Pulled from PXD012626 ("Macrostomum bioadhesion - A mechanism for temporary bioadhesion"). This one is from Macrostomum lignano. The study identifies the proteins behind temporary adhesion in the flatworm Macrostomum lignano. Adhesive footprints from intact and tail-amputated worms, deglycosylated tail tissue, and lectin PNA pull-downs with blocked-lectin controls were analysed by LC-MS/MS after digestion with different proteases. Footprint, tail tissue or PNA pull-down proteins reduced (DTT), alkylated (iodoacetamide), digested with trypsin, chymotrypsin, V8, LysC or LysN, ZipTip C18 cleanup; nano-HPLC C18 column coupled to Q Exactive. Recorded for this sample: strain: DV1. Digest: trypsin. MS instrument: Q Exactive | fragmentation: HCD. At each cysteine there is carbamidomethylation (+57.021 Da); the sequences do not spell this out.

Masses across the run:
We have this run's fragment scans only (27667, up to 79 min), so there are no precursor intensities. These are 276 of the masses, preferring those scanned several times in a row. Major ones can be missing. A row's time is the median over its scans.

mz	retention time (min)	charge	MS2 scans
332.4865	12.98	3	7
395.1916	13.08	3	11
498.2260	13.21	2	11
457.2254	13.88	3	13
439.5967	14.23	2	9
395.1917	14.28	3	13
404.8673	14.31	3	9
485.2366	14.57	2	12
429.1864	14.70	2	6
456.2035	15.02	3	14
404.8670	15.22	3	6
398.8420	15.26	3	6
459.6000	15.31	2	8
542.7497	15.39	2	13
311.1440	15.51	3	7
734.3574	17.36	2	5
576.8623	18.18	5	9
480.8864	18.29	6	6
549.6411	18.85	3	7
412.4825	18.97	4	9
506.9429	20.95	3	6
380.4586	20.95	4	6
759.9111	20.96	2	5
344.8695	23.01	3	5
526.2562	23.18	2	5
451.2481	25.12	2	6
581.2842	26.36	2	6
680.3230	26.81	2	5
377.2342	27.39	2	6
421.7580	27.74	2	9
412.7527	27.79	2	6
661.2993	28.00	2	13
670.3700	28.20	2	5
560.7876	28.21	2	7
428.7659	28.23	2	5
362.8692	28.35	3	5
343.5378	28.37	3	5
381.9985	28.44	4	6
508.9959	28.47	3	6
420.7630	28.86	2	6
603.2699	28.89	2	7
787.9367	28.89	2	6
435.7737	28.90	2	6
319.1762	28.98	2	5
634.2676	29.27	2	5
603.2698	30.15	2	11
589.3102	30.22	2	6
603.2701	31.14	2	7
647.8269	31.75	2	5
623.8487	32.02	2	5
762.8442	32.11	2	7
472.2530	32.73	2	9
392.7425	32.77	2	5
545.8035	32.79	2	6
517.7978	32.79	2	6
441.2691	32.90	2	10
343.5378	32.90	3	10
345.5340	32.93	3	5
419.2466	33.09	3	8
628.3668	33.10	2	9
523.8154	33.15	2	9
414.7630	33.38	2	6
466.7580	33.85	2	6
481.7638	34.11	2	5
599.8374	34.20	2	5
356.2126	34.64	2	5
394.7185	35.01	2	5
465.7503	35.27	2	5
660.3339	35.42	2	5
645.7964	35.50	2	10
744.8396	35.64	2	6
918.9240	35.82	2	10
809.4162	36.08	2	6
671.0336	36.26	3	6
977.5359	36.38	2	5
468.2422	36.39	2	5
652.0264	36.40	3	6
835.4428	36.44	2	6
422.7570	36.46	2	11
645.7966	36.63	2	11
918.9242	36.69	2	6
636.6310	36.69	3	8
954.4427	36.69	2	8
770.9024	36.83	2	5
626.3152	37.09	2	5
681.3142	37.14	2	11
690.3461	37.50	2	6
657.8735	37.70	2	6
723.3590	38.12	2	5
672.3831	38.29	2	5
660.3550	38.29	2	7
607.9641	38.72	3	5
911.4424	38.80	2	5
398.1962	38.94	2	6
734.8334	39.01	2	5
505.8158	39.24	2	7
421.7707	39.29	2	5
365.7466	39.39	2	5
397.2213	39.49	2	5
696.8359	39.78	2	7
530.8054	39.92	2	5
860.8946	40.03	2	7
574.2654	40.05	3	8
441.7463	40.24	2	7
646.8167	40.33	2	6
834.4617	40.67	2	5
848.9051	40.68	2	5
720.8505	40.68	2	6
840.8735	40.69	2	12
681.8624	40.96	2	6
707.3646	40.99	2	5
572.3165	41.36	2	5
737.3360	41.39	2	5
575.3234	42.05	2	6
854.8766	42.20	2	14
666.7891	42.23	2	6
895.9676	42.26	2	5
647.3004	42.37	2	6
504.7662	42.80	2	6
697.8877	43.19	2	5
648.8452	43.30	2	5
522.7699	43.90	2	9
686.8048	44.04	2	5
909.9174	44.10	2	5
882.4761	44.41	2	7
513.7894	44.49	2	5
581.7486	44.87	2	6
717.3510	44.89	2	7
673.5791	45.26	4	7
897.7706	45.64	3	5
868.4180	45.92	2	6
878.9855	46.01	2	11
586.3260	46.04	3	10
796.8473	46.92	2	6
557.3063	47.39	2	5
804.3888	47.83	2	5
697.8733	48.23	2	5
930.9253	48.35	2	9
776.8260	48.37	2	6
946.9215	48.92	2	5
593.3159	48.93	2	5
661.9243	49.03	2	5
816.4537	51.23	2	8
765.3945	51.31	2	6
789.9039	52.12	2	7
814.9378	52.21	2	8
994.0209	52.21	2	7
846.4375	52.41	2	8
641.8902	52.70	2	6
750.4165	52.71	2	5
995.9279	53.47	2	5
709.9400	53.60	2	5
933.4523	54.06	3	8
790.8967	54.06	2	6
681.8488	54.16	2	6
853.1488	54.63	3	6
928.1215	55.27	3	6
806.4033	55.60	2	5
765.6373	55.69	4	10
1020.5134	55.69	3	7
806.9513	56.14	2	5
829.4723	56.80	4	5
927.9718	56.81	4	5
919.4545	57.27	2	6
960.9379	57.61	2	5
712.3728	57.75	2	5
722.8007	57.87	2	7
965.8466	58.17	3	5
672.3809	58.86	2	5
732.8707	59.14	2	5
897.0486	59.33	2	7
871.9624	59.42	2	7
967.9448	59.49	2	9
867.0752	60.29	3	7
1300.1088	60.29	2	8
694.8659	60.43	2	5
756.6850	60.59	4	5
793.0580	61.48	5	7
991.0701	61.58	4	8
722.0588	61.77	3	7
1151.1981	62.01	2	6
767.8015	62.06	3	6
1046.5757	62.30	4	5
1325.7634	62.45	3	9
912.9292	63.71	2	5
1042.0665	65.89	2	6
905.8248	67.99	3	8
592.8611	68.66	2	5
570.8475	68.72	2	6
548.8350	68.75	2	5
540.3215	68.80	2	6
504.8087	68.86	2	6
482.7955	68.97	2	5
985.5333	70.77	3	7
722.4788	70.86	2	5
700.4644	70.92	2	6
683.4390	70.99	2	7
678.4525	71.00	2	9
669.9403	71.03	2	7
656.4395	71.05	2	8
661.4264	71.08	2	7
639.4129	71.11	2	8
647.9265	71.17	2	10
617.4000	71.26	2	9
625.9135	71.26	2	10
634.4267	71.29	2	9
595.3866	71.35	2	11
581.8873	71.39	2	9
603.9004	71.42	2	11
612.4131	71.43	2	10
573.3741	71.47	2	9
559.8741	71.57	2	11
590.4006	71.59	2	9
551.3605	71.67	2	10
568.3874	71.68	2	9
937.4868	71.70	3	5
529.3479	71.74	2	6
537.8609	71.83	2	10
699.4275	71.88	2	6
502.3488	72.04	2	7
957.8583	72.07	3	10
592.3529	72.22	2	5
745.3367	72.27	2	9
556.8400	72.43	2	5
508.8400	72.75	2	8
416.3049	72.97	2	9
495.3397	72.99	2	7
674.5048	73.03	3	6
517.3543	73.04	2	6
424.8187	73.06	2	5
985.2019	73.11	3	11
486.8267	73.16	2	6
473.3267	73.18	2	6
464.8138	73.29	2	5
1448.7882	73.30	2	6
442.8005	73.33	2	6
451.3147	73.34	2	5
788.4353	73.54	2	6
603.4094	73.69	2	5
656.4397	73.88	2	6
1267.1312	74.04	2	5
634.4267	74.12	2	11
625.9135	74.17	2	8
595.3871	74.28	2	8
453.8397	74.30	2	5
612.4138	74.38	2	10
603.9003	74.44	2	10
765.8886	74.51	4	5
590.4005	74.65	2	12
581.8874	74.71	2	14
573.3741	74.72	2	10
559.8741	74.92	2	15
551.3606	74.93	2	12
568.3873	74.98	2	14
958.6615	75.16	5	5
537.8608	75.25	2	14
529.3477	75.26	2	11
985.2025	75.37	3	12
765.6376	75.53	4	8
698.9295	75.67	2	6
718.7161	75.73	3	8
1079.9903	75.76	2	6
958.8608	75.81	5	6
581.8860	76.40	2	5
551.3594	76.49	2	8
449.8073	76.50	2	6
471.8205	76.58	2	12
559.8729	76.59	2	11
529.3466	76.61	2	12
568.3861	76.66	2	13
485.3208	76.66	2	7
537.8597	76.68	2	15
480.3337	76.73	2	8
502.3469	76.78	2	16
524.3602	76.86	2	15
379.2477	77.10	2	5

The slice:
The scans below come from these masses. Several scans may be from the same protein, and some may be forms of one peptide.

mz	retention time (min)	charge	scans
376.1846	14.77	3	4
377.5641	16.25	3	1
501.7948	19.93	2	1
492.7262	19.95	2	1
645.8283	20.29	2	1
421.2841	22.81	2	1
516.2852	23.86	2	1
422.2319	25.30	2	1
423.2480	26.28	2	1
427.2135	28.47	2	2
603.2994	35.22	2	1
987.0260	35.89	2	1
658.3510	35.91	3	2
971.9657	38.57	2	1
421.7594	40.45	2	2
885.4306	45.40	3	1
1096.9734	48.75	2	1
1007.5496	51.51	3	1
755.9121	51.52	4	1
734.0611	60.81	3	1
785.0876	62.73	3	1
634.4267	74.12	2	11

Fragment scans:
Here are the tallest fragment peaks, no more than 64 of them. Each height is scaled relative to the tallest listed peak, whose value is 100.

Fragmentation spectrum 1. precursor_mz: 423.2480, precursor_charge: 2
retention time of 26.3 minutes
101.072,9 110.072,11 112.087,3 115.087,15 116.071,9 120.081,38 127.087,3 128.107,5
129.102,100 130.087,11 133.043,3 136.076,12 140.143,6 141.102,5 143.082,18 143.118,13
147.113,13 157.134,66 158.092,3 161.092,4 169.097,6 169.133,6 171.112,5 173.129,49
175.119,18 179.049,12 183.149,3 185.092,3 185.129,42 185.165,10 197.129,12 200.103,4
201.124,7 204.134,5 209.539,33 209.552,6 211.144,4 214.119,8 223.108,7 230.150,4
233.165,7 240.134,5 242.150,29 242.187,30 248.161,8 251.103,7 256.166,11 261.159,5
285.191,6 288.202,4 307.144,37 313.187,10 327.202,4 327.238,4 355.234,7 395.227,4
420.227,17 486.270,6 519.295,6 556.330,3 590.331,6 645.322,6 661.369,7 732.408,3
Marked peaks: 179.05 = y1, 307.14 = y2, 420.23 = y3, 519.30 = y4, 590.33 = y5, 661.37 = y6, 732.41 = y7, 185.13 = b2, 256.17 = b3, 327.20 = b4, 157.13 = a2, 214.12 = internal AAA, 242.15 = internal AAV, 313.19 = internal AAAV, 355.23 = internal AAVL, 133.04 = C(cam) immonium
Proposed peptide: LAAAVLKC - secure, 99%
Protein: Ribosomal protein L19 (A0A1I8I4W7)

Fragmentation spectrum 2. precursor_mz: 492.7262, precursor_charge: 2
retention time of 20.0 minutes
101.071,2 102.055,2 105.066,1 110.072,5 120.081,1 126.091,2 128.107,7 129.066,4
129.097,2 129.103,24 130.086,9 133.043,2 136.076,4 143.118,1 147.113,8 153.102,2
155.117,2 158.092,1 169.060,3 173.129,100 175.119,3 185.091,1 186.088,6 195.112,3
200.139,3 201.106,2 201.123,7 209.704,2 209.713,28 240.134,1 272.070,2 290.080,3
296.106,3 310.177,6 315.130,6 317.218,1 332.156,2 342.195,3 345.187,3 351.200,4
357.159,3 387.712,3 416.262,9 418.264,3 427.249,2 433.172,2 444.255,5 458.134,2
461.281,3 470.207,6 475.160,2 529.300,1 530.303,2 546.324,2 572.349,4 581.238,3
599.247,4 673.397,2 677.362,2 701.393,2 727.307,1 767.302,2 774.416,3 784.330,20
Marked peaks: 147.11 = y1, 310.18 = y2, 470.21 = y3, 599.25 = y4, 727.31 = y5, 784.33 = y6, 201.12 = b2, 129.10 = y1-H2O, 130.09 = y1-NH3, 581.24 = y4-H2O, 767.30 = y6-NH3, 240.13 = b3-H2O, 173.13 = a2, 158.09 = internal GQ-CO, 186.09 = internal GQ, 272.07 = internal EC-H2O, 290.08 = internal EC, 315.13 = internal GQE, 475.16 = internal GQEC, 101.07 = Q immonium, 102.06 = E immonium, 133.04 = C(cam) immonium, 136.08 = Y immonium
Proposed peptide: SIGQECYK - secure, 99%
Protein: Uncharacterized protein (BOX15_Mlig011635g2, A0A267E785)

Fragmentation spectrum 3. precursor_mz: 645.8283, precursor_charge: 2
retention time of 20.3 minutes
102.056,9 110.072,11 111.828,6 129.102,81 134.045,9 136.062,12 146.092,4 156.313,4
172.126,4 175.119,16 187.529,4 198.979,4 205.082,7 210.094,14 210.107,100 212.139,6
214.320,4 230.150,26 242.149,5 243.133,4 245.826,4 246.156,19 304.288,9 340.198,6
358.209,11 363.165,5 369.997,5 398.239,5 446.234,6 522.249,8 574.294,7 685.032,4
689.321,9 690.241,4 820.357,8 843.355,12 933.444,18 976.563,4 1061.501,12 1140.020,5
Marked peaks: 175.12 = y1, 246.16 = y2, 446.23 = y4, 574.29 = y5, 689.32 = y6, 820.36 = y7, 933.44 = y8, 1061.50 = y9, 230.15 = b2, 358.21 = b3, 522.25 = y9-H2O++, 212.14 = b2-H2O, 340.20 = b3-H2O, 102.06 = E immonium
Proposed peptide: TKQLMDQAEAR - secure, 99%
Protein: Ribosomal protein L19 (A0A1I8I4W7)

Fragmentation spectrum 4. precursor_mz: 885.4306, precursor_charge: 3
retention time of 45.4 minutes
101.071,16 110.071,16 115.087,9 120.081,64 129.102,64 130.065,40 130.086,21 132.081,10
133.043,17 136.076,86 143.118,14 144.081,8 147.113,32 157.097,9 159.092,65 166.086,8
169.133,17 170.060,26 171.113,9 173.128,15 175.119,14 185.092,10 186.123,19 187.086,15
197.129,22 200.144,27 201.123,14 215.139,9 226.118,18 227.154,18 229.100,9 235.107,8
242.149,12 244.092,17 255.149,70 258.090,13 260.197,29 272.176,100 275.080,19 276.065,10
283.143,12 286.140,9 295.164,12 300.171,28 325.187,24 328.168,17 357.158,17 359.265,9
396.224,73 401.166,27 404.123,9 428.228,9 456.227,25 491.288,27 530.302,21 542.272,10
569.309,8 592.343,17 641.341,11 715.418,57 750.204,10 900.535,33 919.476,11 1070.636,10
Marked peaks: 147.11 = y1, 260.20 = y2, 359.27 = y3, 715.42 = y6, 900.54 = y8, 1070.64 = y10, 919.48 = y17++, 300.17 = b2, 428.23 = b3, 129.10 = y1-H2O, 130.09 = y1-NH3, 272.18 = a2, 286.14 = internal PST, 357.16 = internal PCV, 401.17 = internal PSTD, 404.12 = internal QDC, 456.23 = internal PCVV, 569.31 = internal PCVVL, 101.07 = Q immonium, 120.08 = F immonium, 133.04 = C(cam) immonium, 136.08 = Y immonium, 159.09 = W immonium
Proposed peptide: WLQDCNPSTDFGYAVGKPCVVLK - probable, 90%
Protein: Sodium/potassium-transporting ATPase subunit beta (A0A1I8FAM1)

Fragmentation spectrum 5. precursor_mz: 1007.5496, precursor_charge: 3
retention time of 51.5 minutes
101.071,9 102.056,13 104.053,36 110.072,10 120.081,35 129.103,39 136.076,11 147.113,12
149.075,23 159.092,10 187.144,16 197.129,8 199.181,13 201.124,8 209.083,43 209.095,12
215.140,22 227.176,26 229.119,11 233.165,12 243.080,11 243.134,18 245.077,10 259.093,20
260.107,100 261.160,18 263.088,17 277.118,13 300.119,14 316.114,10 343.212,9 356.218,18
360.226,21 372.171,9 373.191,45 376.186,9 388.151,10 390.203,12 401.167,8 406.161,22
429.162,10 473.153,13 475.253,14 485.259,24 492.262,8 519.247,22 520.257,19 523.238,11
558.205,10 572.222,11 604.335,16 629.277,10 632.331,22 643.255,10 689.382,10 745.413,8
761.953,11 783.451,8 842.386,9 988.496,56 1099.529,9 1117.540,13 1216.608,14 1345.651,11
Marked peaks: 147.11 = y1, 360.23 = y3, 475.25 = y4, 689.38 = y6, 988.50 = y9, 1117.54 = y10, 1216.61 = y11, 1345.65 = y12, 260.11 = b2, 373.19 = b3, 520.26 = b4, 129.10 = y1-H2O, 1099.53 = y10-H2O, 243.08 = b2-NH3, 492.26 = a4, 300.12 = internal PSD, 401.17 = internal PSDT, 429.16 = internal EPSD, 629.28 = internal PSDTID, 101.07 = Q immonium, 102.06 = E immonium, 104.05 = M immonium, 120.08 = F immonium
Proposed peptide: MQIFVKTLTGKTITLEVEPSDTIDNVK - probable, 90%
Protein: Ubiquitin-like domain-containing protein (BOX15_Mlig001135g1, A0A267GWY9)

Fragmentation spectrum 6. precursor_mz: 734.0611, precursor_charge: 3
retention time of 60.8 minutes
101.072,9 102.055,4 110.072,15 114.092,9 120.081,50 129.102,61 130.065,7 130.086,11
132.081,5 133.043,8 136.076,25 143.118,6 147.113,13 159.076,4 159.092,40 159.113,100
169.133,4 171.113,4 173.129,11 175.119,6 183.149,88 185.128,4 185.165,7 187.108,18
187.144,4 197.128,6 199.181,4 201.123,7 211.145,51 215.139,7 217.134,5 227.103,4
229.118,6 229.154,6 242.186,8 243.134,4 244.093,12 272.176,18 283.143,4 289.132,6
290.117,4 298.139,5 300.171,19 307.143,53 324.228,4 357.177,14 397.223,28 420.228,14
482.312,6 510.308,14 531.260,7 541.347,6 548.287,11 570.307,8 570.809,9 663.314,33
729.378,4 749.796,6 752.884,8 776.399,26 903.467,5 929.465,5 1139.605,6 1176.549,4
Marked peaks: 147.11 = y1, 307.14 = y2, 420.23 = y3, 548.29 = y4, 663.31 = y5, 776.40 = y6, 1176.55 = y10, 752.88 = y13++, 187.11 = b2, 129.10 = y1-H2O, 130.09 = y1-NH3, 289.13 = y2-H2O, 290.12 = y2-NH3, 531.26 = y4-NH3, 159.11 = a2, 357.18 = internal IDQ, 397.22 = internal PLW, 510.31 = internal PLWL, 541.35 = internal LWLK, 101.07 = Q immonium, 133.04 = C(cam) immonium, 159.09 = W immonium
Proposed peptide: SVPLWLKLSADDVIDQICK - secure, 99%
Protein: Small ribosomal subunit protein uS15 (BOX15_Mlig026977g1, A0A267FJ56)

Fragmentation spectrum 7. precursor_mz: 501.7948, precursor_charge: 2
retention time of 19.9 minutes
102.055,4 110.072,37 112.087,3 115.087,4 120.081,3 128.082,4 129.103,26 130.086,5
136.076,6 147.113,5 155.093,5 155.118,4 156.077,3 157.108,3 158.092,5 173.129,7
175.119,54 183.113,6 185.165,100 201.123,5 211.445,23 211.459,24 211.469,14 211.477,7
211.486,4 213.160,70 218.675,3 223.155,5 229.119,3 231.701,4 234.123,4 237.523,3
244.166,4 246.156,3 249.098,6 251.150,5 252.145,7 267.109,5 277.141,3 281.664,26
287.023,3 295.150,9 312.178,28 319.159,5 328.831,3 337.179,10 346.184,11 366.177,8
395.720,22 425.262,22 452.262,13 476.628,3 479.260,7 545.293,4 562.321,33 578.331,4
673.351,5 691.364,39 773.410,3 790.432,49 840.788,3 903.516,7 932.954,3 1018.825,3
Marked peaks: 175.12 = y1, 312.18 = y2, 425.26 = y3, 562.32 = y4, 281.66 = y4++, 691.36 = y5, 346.18 = y5++, 790.43 = y6, 395.72 = y6++, 903.52 = y7, 452.26 = y7++, 213.16 = b2, 578.33 = b5, 157.11 = y1-H2O, 158.09 = y1-NH3, 295.15 = y2-NH3, 545.29 = y4-NH3, 673.35 = y5-H2O, 337.18 = y5-H2O++, 773.41 = y6-NH3, 185.17 = a2, 201.12 = internal VE-CO, 223.16 = internal HI-CO, 229.12 = internal VE, 249.10 = internal EH-H2O, 251.15 = internal HI, 267.11 = internal EH, 366.18 = internal VEH, 479.26 = internal LVEH, 102.06 = E immonium, 110.07 = H immonium, 112.09 = R-NH3 immonium
Proposed peptide: VLVEHIHR - secure, 99%
Protein: Ribosomal protein L19 (A0A1I8I4W7)

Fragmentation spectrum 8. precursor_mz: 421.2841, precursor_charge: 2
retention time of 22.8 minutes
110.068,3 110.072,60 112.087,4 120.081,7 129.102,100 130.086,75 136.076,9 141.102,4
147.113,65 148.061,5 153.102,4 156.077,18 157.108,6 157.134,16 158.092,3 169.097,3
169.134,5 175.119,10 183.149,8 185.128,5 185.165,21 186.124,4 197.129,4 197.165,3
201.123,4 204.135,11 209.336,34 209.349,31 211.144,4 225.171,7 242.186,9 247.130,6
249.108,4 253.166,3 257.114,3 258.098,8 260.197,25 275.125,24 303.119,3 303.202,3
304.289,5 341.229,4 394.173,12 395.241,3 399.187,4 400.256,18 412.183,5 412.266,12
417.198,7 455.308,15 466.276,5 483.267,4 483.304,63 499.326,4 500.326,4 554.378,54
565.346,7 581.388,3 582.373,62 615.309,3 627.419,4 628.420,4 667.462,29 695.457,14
Marked peaks: 147.11 = y1, 260.20 = y2, 341.23 = b3, 412.27 = b4, 483.30 = b5, 582.37 = b6, 695.46 = b7, 129.10 = y1-H2O, 130.09 = y1-NH3, 242.19 = y2-H2O, 253.17 = b2-NH3, 395.24 = b4-NH3, 466.28 = b5-NH3, 565.35 = b6-NH3, 455.31 = a5, 554.38 = a6, 667.46 = a7, 112.09 = R-NH3 immonium
Proposed peptide: RLAAAVLK - probable, 90%
Protein: Ribosomal protein L19 (A0A1I8I4W7)
Likely also present: VIKVPVGK, charge 2, m/z 420.29; its peaks: 204.14 = y2, 303.20 = y3, 400.26 = y4, 499.33 = y5, 627.42 = y6

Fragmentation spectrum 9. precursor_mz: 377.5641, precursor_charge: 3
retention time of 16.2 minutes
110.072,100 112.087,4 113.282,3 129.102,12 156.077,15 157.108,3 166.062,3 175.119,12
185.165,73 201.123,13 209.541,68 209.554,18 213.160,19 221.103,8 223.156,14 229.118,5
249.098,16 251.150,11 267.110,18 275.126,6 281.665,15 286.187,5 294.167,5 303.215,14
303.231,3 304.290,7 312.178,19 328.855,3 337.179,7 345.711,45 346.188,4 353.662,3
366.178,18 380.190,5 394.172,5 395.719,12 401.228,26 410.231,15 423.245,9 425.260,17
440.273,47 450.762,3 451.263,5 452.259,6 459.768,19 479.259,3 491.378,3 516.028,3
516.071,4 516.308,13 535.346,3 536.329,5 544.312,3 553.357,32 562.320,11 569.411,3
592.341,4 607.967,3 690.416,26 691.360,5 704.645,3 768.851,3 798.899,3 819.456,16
Relative to scan 7, this peptide measures about 128.10 Da heavier. Recurring here: scan 7's b2. Moved by the same mass, divided by the ion's charge: scan 7's y1 to 303.22 (y2 here), y2 to 440.27 (y3 here), y3 to 553.36 (y4 here), y4 to 690.42 (y5 here), y4++ to 345.71 (y5++ here).
Marked peaks: 303.22 = y2, 440.27 = y3, 553.36 = y4, 690.42 = y5, 345.71 = y5++, 819.46 = y6, 410.23 = y6++, 459.77 = y7++, 516.31 = y8++, 213.16 = b2, 129.10 = y1-H2O, 286.19 = y2-NH3, 423.25 = y3-NH3, 535.35 = y4-H2O, 536.33 = y4-NH3, 401.23 = y6-H2O++, 450.76 = y7-H2O++, 185.17 = a2, 201.12 = internal VE-CO, 223.16 = internal HI-CO, 229.12 = internal VE, 249.10 = internal EH-H2O, 251.15 = internal HI, 267.11 = internal EH, 294.17 = internal HR, 366.18 = internal VEH, 380.19 = internal EHI, 479.26 = internal LVEH, 544.31 = internal HIHR, 110.07 = H immonium, 112.09 = R-NH3 immonium
Proposed peptide: VLVEHIHRK - secure, 99%
Protein: Ribosomal protein L19 (A0A1I8I4W7)

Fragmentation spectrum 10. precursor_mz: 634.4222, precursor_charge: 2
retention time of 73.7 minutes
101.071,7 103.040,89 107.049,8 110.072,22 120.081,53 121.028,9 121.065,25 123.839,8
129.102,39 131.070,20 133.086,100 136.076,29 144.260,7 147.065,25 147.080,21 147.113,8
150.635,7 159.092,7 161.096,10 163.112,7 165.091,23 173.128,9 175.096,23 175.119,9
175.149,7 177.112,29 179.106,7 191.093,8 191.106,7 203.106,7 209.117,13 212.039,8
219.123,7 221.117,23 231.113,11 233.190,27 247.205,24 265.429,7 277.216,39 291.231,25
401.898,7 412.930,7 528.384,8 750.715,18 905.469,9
Marked peaks: none made
Proposed peptide: unidentified

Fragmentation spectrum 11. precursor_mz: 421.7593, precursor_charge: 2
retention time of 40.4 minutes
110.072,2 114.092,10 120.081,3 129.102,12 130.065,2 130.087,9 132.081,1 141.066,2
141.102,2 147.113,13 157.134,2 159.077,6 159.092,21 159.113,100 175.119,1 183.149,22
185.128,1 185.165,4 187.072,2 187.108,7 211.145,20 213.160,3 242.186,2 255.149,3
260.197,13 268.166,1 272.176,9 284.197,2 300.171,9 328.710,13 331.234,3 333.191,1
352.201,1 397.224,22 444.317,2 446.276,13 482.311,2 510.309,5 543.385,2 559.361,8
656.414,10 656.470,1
Marked peaks: 147.11 = y1, 260.20 = y2, 446.28 = y3, 559.36 = y4, 656.41 = y5, 328.71 = y5++, 187.11 = b2, 129.10 = y1-H2O, 130.09 = y1-NH3, 242.19 = y2-H2O, 159.11 = a2, 183.15 = internal PL-CO, 211.15 = internal PL, 272.18 = internal LW-CO, 300.17 = internal LW, 397.22 = internal PLW, 510.31 = internal PLWL, 159.09 = W immonium
Proposed peptide: SVPLWLK - probable, 90%
Protein: Small ribosomal subunit protein uS15 (BOX15_Mlig026977g1, A0A267FJ56)
Likely also present: DALVLALK, charge 2, m/z 421.77; its peaks: 187.07 = b2, 331.23 = y3, 444.32 = y4, 543.39 = y5, 656.47 = y6

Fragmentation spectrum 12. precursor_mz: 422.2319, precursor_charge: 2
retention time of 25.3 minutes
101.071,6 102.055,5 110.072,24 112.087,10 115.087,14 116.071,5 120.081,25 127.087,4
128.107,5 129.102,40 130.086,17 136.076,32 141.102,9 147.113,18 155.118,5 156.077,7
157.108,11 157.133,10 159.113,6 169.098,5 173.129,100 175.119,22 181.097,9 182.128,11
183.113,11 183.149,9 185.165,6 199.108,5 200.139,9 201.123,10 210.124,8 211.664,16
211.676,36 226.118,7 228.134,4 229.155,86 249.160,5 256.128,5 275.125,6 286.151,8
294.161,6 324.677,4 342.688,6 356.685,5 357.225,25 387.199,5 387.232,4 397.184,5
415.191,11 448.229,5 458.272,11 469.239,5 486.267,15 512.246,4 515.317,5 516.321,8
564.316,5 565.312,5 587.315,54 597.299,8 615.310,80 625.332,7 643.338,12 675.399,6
Marked peaks: 229.16 = y2, 357.23 = b3, 486.27 = b4, 615.31 = b5, 356.69 = b6++, 469.24 = b4-NH3, 597.30 = b5-H2O, 458.27 = a4, 587.32 = a5, 102.06 = E immonium, 112.09 = R-NH3 immonium
Proposed peptide: RSIEEPL - probable, 90%
Protein: Calmodulin (A0A1I8J6V6)

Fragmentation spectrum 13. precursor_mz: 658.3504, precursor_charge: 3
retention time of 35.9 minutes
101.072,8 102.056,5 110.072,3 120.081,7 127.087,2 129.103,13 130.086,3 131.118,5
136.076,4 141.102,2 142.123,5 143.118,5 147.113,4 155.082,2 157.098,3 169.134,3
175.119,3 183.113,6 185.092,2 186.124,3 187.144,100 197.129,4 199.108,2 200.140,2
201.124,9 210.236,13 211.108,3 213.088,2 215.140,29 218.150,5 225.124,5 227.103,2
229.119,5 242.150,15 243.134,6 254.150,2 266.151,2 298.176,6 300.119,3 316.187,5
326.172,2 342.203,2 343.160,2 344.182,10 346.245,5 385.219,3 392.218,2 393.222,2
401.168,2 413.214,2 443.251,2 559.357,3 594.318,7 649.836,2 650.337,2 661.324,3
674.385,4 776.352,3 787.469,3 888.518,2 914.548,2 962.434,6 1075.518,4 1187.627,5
Marked peaks: 147.11 = y1, 218.15 = y2, 346.25 = y3, 559.36 = y5, 674.39 = y6, 787.47 = y7, 888.52 = y8, 1187.63 = y11, 594.32 = y11++, 215.14 = b2, 316.19 = b3, 129.10 = y1-H2O, 130.09 = y1-NH3, 200.14 = y2-H2O, 201.12 = y2-NH3, 649.84 = y12-H2O++, 197.13 = b2-H2O, 298.18 = b3-H2O, 187.14 = a2, 157.10 = internal PS-CO, 185.09 = internal PS, 199.11 = internal EP-CO, 211.11 = internal EV-H2O, 225.12 = internal LE-H2O, 227.10 = internal EP, 229.12 = internal EV, 243.13 = internal LE, 300.12 = internal PSD, 326.17 = internal VEP, 342.20 = internal LEV, 343.16 = internal IDN, 344.18 = internal TLE, 401.17 = internal PSDT, 443.25 = internal TLEV, 102.06 = E immonium, 650.34 = y12-H2O++ isotope
Proposed peptide: TITLEVEPSDTIDNVKAK - secure, 99%
Protein: Ubiquitin-like domain-containing protein (BOX15_Mlig001135g1, A0A267GWY9)
Likely also present: LQLWDTAGQER, charge 2, m/z 658.83; its peaks: 175.12 = y1, 242.15 = b2, 661.32 = y6, 776.35 = y7, 962.43 = y8, 1075.52 = y9

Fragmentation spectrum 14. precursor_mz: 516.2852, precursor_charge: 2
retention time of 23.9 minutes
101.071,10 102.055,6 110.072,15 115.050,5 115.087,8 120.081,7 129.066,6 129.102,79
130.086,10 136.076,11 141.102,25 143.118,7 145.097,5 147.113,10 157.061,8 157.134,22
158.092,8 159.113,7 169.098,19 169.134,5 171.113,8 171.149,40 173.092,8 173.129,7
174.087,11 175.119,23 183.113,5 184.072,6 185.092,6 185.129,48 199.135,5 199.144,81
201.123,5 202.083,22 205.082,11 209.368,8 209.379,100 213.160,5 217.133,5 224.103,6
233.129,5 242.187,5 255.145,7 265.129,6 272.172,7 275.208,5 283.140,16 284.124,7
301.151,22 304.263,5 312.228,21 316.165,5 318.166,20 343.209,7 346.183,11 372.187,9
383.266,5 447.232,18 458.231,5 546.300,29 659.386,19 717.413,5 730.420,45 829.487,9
Marked peaks: none made
Proposed peptide: no reliable match

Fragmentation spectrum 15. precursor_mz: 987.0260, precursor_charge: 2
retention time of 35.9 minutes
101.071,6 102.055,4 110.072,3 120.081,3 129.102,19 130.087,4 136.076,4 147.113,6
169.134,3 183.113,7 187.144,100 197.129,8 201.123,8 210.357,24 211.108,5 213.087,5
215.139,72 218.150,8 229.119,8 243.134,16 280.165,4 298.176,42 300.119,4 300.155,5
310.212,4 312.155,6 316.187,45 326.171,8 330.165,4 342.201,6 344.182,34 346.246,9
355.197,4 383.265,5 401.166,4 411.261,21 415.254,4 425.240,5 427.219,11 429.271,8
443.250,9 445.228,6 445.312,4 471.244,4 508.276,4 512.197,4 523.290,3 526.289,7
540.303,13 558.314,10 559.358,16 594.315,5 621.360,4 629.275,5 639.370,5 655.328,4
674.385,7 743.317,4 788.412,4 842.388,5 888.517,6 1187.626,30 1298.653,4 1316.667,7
The same neutral mass as scan 13, in a different charge state and at about the same time. The peaks in common include scan 13's y1, y2, y3, y5, y6, y8, y11 and y11++.
Marked peaks: 147.11 = y1, 218.15 = y2, 346.25 = y3, 445.31 = y4, 559.36 = y5, 674.39 = y6, 888.52 = y8, 1187.63 = y11, 594.32 = y11++, 1316.67 = y12, 215.14 = b2, 316.19 = b3, 429.27 = b4, 558.31 = b5, 129.10 = y1-H2O, 130.09 = y1-NH3, 201.12 = y2-NH3, 1298.65 = y12-H2O, 197.13 = b2-H2O, 298.18 = b3-H2O, 411.26 = b4-H2O, 540.30 = b5-H2O, 639.37 = b6-H2O, 187.14 = a2, 211.11 = internal EV-H2O, 229.12 = internal EV, 243.13 = internal LE, 300.12 = internal PSD, 312.16 = internal DTI-H2O, 326.17 = internal VEP, 330.17 = internal DTI, 342.20 = internal LEV, 344.18 = internal TLE, 401.17 = internal PSDT, 443.25 = internal TLEV, 471.24 = internal LEVE, 629.28 = internal PSDTID, 102.06 = E immonium
Proposed peptide: TITLEVEPSDTIDNVKAK - secure, 99%
Protein: Ubiquitin-like domain-containing protein (BOX15_Mlig001135g1, A0A267GWY9)

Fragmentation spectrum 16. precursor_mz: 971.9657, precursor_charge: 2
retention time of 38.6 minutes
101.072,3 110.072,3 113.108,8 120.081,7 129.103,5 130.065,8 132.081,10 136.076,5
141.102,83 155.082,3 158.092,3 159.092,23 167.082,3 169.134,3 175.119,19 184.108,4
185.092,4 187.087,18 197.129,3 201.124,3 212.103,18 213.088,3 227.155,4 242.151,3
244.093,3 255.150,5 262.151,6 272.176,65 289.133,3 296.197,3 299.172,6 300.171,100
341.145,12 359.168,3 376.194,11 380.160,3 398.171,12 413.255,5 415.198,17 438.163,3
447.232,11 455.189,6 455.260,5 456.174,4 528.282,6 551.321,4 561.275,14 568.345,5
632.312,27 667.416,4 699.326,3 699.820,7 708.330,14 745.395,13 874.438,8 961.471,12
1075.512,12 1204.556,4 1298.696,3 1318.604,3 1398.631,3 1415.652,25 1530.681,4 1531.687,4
Marked peaks: 175.12 = y1, 262.15 = y2, 376.19 = y3, 447.23 = y4, 561.28 = y5, 632.31 = y6, 745.40 = y7, 874.44 = y8, 961.47 = y9, 1075.51 = y10, 1204.56 = y11, 1318.60 = y12, 1415.65 = y13, 708.33 = y13++, 1530.68 = y14, 300.17 = b2, 413.26 = b3, 528.28 = b4, 158.09 = y1-NH3, 359.17 = y3-NH3, 1398.63 = y13-NH3, 699.33 = y13-H2O++, 699.82 = y13-NH3++, 272.18 = a2, 184.11 = internal PN-CO, 185.09 = internal DP-CO, 212.10 = internal PN, 213.09 = internal DP, 244.09 = internal NE, 299.17 = internal IAN, 341.15 = internal PNE, 415.20 = internal WLD, 455.19 = internal PNEN, 456.17 = internal DPNE, 159.09 = W immonium, 1531.69 = y14 isotope
Proposed peptide: IWLDPNENSEIANANSR - secure, 99%
Protein: Ribosomal protein L19 (A0A1I8I4W7)

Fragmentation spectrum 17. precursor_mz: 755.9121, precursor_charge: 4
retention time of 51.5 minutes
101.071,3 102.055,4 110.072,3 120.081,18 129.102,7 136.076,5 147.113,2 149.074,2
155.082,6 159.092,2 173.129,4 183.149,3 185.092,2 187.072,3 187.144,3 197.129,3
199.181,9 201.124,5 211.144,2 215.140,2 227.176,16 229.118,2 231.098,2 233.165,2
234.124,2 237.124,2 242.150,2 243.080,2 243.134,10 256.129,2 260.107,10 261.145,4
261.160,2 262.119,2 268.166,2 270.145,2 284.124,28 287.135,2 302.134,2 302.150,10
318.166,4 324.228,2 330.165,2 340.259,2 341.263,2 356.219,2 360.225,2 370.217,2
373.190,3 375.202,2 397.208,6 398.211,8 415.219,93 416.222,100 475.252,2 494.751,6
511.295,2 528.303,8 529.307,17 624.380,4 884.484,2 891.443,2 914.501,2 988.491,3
The same neutral mass as scan 5, at another charge and at about the same time. The peaks in common include scan 5's b2, b3, y1, y3, y4 and y9.
Marked peaks: 147.11 = y1, 360.23 = y3, 475.25 = y4, 891.44 = y8, 988.49 = y9, 494.75 = y9++, 260.11 = b2, 373.19 = b3, 129.10 = y1-H2O, 243.08 = b2-NH3, 416.22 = b7-NH3++, 330.17 = internal DTI, 101.07 = Q immonium, 102.06 = E immonium, 120.08 = F immonium
Proposed peptide: MQIFVKTLTGKTITLEVEPSDTIDNVK - probable, 90%
Protein: Ubiquitin-like domain-containing protein (BOX15_Mlig001135g1, A0A267GWY9)

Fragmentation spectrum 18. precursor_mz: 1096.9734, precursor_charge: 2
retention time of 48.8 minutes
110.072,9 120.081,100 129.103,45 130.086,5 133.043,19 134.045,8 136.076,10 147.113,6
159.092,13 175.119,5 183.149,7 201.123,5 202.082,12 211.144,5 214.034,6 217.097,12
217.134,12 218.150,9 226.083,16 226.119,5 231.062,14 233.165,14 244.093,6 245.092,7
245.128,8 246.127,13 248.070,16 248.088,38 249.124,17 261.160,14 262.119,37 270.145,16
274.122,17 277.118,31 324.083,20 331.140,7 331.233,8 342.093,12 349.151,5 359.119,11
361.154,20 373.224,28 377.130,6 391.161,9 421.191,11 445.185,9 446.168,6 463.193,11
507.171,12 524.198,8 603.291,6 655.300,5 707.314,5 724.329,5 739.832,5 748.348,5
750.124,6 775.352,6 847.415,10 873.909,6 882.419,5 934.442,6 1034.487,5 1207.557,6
Marked peaks: 134.05 = y1, 248.09 = y2, 377.13 = y3, 524.20 = y4, 262.12 = b2, 349.15 = b3, 463.19 = b4, 707.31 = b6, 655.30 = b12++, 231.06 = y2-NH3, 359.12 = y3-H2O, 507.17 = y4-NH3, 245.09 = b2-NH3, 331.14 = b3-H2O, 445.19 = b4-H2O, 446.17 = b4-NH3, 361.15 = internal TCV, 373.22 = internal PFK, 391.16 = internal FEN, 421.19 = internal CLF, 120.08 = F immonium, 133.04 = C(cam) immonium
Proposed peptide: FNSNPFKGGTCVSCLFEND - secure, 99%
Protein: Uncharacterized protein (BOX15_Mlig011635g2, A0A267E785)

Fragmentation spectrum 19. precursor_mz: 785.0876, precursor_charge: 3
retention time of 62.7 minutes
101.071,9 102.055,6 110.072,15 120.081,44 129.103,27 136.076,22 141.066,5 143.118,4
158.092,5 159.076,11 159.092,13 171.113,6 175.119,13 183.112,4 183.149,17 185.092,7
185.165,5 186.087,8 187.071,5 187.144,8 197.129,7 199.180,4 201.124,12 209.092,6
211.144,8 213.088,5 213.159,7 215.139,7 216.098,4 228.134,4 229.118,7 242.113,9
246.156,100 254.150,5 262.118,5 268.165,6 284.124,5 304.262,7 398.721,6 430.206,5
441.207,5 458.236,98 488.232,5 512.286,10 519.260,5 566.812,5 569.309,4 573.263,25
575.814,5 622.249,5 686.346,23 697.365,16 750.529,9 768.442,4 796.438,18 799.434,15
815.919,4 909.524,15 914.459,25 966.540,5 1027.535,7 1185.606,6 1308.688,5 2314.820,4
Marked peaks: 175.12 = y1, 246.16 = y2, 458.24 = y4, 573.26 = y5, 686.35 = y6, 799.43 = y7, 914.46 = y8, 1027.54 = y9, 1185.61 = y11, 211.14 = b2, 268.17 = b3, 512.29 = b5, 569.31 = b6, 697.37 = b7, 796.44 = b8, 909.52 = b9, 966.54 = b10, 158.09 = y1-NH3, 441.21 = y4-NH3, 1308.69 = b14-H2O, 183.15 = a2, 768.44 = a8, 141.07 = internal GT-H2O, 143.12 = internal LG-CO, 159.08 = internal GT, 171.11 = internal LG, 185.09 = internal DP-CO, 185.17 = internal VL-CO, 186.09 = internal GQ, 187.07 = internal DA, 187.14 = internal TL-CO, 197.13 = internal TL-H2O, 201.12 = internal LD-CO, 213.09 = internal DP, 213.16 = internal VL, 215.14 = internal TL, 228.13 = internal QV, 229.12 = internal LD, 284.12 = internal PDA, 430.21 = internal PFGQ, 101.07 = Q immonium, 120.08 = F immonium
Proposed peptide: PLGPFGQVLGTTGTLDLLDPDAR - secure, 99%
Protein: Hydin_ADK domain-containing protein (A0A1I8GKJ3)

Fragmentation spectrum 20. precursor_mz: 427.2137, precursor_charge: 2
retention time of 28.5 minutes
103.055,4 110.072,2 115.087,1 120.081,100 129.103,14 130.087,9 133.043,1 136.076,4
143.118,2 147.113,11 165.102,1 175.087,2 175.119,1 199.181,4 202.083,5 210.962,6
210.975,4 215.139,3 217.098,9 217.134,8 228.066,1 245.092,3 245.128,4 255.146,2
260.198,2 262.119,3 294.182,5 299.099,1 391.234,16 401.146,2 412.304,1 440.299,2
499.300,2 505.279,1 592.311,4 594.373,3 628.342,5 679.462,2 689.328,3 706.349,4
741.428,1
Marked peaks: 147.11 = y1, 294.18 = y2, 391.23 = y3, 505.28 = y4, 592.31 = y5, 706.35 = y6, 262.12 = b2, 129.10 = y1-H2O, 130.09 = y1-NH3, 689.33 = y6-NH3, 245.09 = b2-NH3, 202.08 = internal NS, 217.13 = internal PF-CO, 245.13 = internal PF, 120.08 = F immonium
Proposed peptide: FNSNPFK - secure, 99%
Protein: Uncharacterized protein (BOX15_Mlig011635g2, A0A267E785)

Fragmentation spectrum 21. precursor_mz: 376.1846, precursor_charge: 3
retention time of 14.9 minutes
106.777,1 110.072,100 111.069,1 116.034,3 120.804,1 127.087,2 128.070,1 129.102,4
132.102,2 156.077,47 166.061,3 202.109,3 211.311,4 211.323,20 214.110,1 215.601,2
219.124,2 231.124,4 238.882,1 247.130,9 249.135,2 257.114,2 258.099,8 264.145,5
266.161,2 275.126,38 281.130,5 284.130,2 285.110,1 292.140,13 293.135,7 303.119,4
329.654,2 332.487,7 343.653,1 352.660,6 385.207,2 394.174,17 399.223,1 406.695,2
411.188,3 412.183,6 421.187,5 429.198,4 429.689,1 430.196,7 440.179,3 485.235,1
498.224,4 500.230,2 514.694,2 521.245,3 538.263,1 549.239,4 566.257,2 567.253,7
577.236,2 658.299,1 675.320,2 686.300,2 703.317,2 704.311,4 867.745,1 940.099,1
Marked peaks: none made
Proposed peptide: none found

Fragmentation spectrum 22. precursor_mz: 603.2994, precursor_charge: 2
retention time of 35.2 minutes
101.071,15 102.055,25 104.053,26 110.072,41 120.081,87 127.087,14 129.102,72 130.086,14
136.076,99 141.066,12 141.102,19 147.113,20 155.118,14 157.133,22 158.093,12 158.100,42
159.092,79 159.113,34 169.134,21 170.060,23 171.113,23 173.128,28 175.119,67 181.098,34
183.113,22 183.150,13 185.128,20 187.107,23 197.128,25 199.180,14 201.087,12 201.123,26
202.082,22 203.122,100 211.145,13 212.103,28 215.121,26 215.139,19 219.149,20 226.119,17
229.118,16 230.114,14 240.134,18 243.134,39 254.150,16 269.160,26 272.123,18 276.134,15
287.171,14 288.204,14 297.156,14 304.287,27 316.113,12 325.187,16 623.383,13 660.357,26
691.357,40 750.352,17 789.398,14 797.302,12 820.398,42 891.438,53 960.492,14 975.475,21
Marked peaks: 175.12 = y1, 288.20 = y2, 691.36 = y6, 820.40 = y7, 891.44 = y8, 202.08 = b3, 158.09 = y1-NH3, 297.16 = b4-H2O, 102.06 = E immonium, 104.05 = M immonium
Proposed peptide: GGSLAESMNALR - probable, 90%
Protein: Glycylpeptide N-tetradecanoyltransferase (BOX15_Mlig014540g1, A0A267F007)

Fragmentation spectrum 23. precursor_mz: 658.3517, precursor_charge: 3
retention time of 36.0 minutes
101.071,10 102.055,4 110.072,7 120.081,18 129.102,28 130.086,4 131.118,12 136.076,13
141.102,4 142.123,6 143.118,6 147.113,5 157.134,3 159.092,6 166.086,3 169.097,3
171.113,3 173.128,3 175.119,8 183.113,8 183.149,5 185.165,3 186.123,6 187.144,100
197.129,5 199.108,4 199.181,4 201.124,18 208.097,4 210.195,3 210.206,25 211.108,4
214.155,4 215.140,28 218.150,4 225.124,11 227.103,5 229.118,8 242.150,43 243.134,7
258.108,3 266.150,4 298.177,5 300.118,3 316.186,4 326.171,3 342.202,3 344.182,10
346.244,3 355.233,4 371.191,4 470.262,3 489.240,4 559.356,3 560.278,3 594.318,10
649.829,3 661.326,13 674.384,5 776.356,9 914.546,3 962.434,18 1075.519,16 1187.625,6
Same precursor as scan 13 and at about the same time. Shared peaks include that scan's b3, y1, y2, y3, y5, y6, y11 and y11++.
Marked peaks: 147.11 = y1, 218.15 = y2, 346.24 = y3, 559.36 = y5, 674.38 = y6, 1187.63 = y11, 594.32 = y11++, 215.14 = b2, 316.19 = b3, 129.10 = y1-H2O, 130.09 = y1-NH3, 201.12 = y2-NH3, 649.83 = y12-H2O++, 197.13 = b2-H2O, 298.18 = b3-H2O, 187.14 = a2, 300.12 = internal PSD, 326.17 = internal VEP, 342.20 = internal LEV, 344.18 = internal TLE, 102.06 = E immonium
Proposed peptide: TITLEVEPSDTIDNVKAK - probable, 90%
Protein: Ubiquitin-like domain-containing protein (BOX15_Mlig001135g1, A0A267GWY9)
Likely also present: LQLWDTAGQER, charge 2, m/z 658.83; its peaks: 175.12 = y1, 242.15 = b2, 355.23 = b3, 489.24 = y4, 560.28 = y5, 661.33 = y6, 776.36 = y7, 962.43 = y8, 1075.52 = y9

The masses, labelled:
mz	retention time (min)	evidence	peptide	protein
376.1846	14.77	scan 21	unknown	-
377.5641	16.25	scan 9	VLVEHIHRK	Ribosomal protein L19 (A0A1I8I4W7)
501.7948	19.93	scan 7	VLVEHIHR	Ribosomal protein L19 (A0A1I8I4W7)
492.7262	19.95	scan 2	SIGQECYK	Uncharacterized protein (A0A267E785)
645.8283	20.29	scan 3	TKQLMDQAEAR	Ribosomal protein L19 (A0A1I8I4W7)
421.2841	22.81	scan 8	RLAAAVLK	Ribosomal protein L19 (A0A1I8I4W7)
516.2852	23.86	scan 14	unknown	-
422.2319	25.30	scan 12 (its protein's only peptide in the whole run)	RSIEEPL	Calmodulin (A0A1I8J6V6) (rests on one peptide)
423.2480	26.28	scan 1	LAAAVLKC	Ribosomal protein L19 (A0A1I8I4W7)
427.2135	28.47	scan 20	FNSNPFK	Uncharacterized protein (A0A267E785)
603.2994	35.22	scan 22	GGSLAESMNALR	Glycylpeptide N-tetradecanoyltransferase (A0A267F007)
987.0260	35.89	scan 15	TITLEVEPSDTIDNVKAK	Ubiquitin-like domain-containing protein (A0A267GWY9)
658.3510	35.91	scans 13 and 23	TITLEVEPSDTIDNVKAK	Ubiquitin-like domain-containing protein (A0A267GWY9)
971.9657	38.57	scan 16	IWLDPNENSEIANANSR	Ribosomal protein L19 (A0A1I8I4W7)
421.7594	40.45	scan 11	SVPLWLK	Small ribosomal subunit protein uS15 (A0A267FJ56)
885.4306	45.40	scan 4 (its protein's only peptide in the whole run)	WLQDCNPSTDFGYAVGKPCVVLK	Sodium/potassium-transporting ATPase subunit beta (A0A1I8FAM1) (rests on one peptide)
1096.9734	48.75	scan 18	FNSNPFKGGTCVSCLFEND	Uncharacterized protein (A0A267E785)
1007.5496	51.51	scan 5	MQIFVKTLTGKTITLEVEPSDTIDNVK	Ubiquitin-like domain-containing protein (A0A267GWY9)
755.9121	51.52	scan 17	MQIFVKTLTGKTITLEVEPSDTIDNVK	Ubiquitin-like domain-containing protein (A0A267GWY9)
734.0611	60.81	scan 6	SVPLWLKLSADDVIDQICK	Small ribosomal subunit protein uS15 (A0A267FJ56)
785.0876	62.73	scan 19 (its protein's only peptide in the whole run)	PLGPFGQVLGTTGTLDLLDPDAR	Hydin_ADK domain-containing protein (A0A1I8GKJ3) (rests on one peptide)
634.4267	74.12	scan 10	likely an ethoxylated polymer, in a series 44.026 Da apart in neutral mass	-

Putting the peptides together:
- Scans 1, 3, 7, 8, 9 and 16: 6 peptides of Ribosomal protein L19 (A0A1I8I4W7). These scans cover residues 1564-1572, 1577-1593, 1692-1700 and 1707-1717 of its 2289 residues.
- Scans 2, 18 and 20: 3 peptides of Uncharacterized protein (BOX15_Mlig011635g2, A0A267E785). These scans cover residues 25-32 and 45-63 of its 90 residues.
- Scans 5, 13, 15, 17 and 23: 2 peptides of Ubiquitin-like domain-containing protein (BOX15_Mlig001135g1, A0A267GWY9). These scans cover residues 1-29 of its 457 residues.
- Scans 6 and 11: 2 peptides of Small ribosomal subunit protein uS15 (BOX15_Mlig026977g1, A0A267FJ56). These scans cover residues 21-39 of its 151 residues.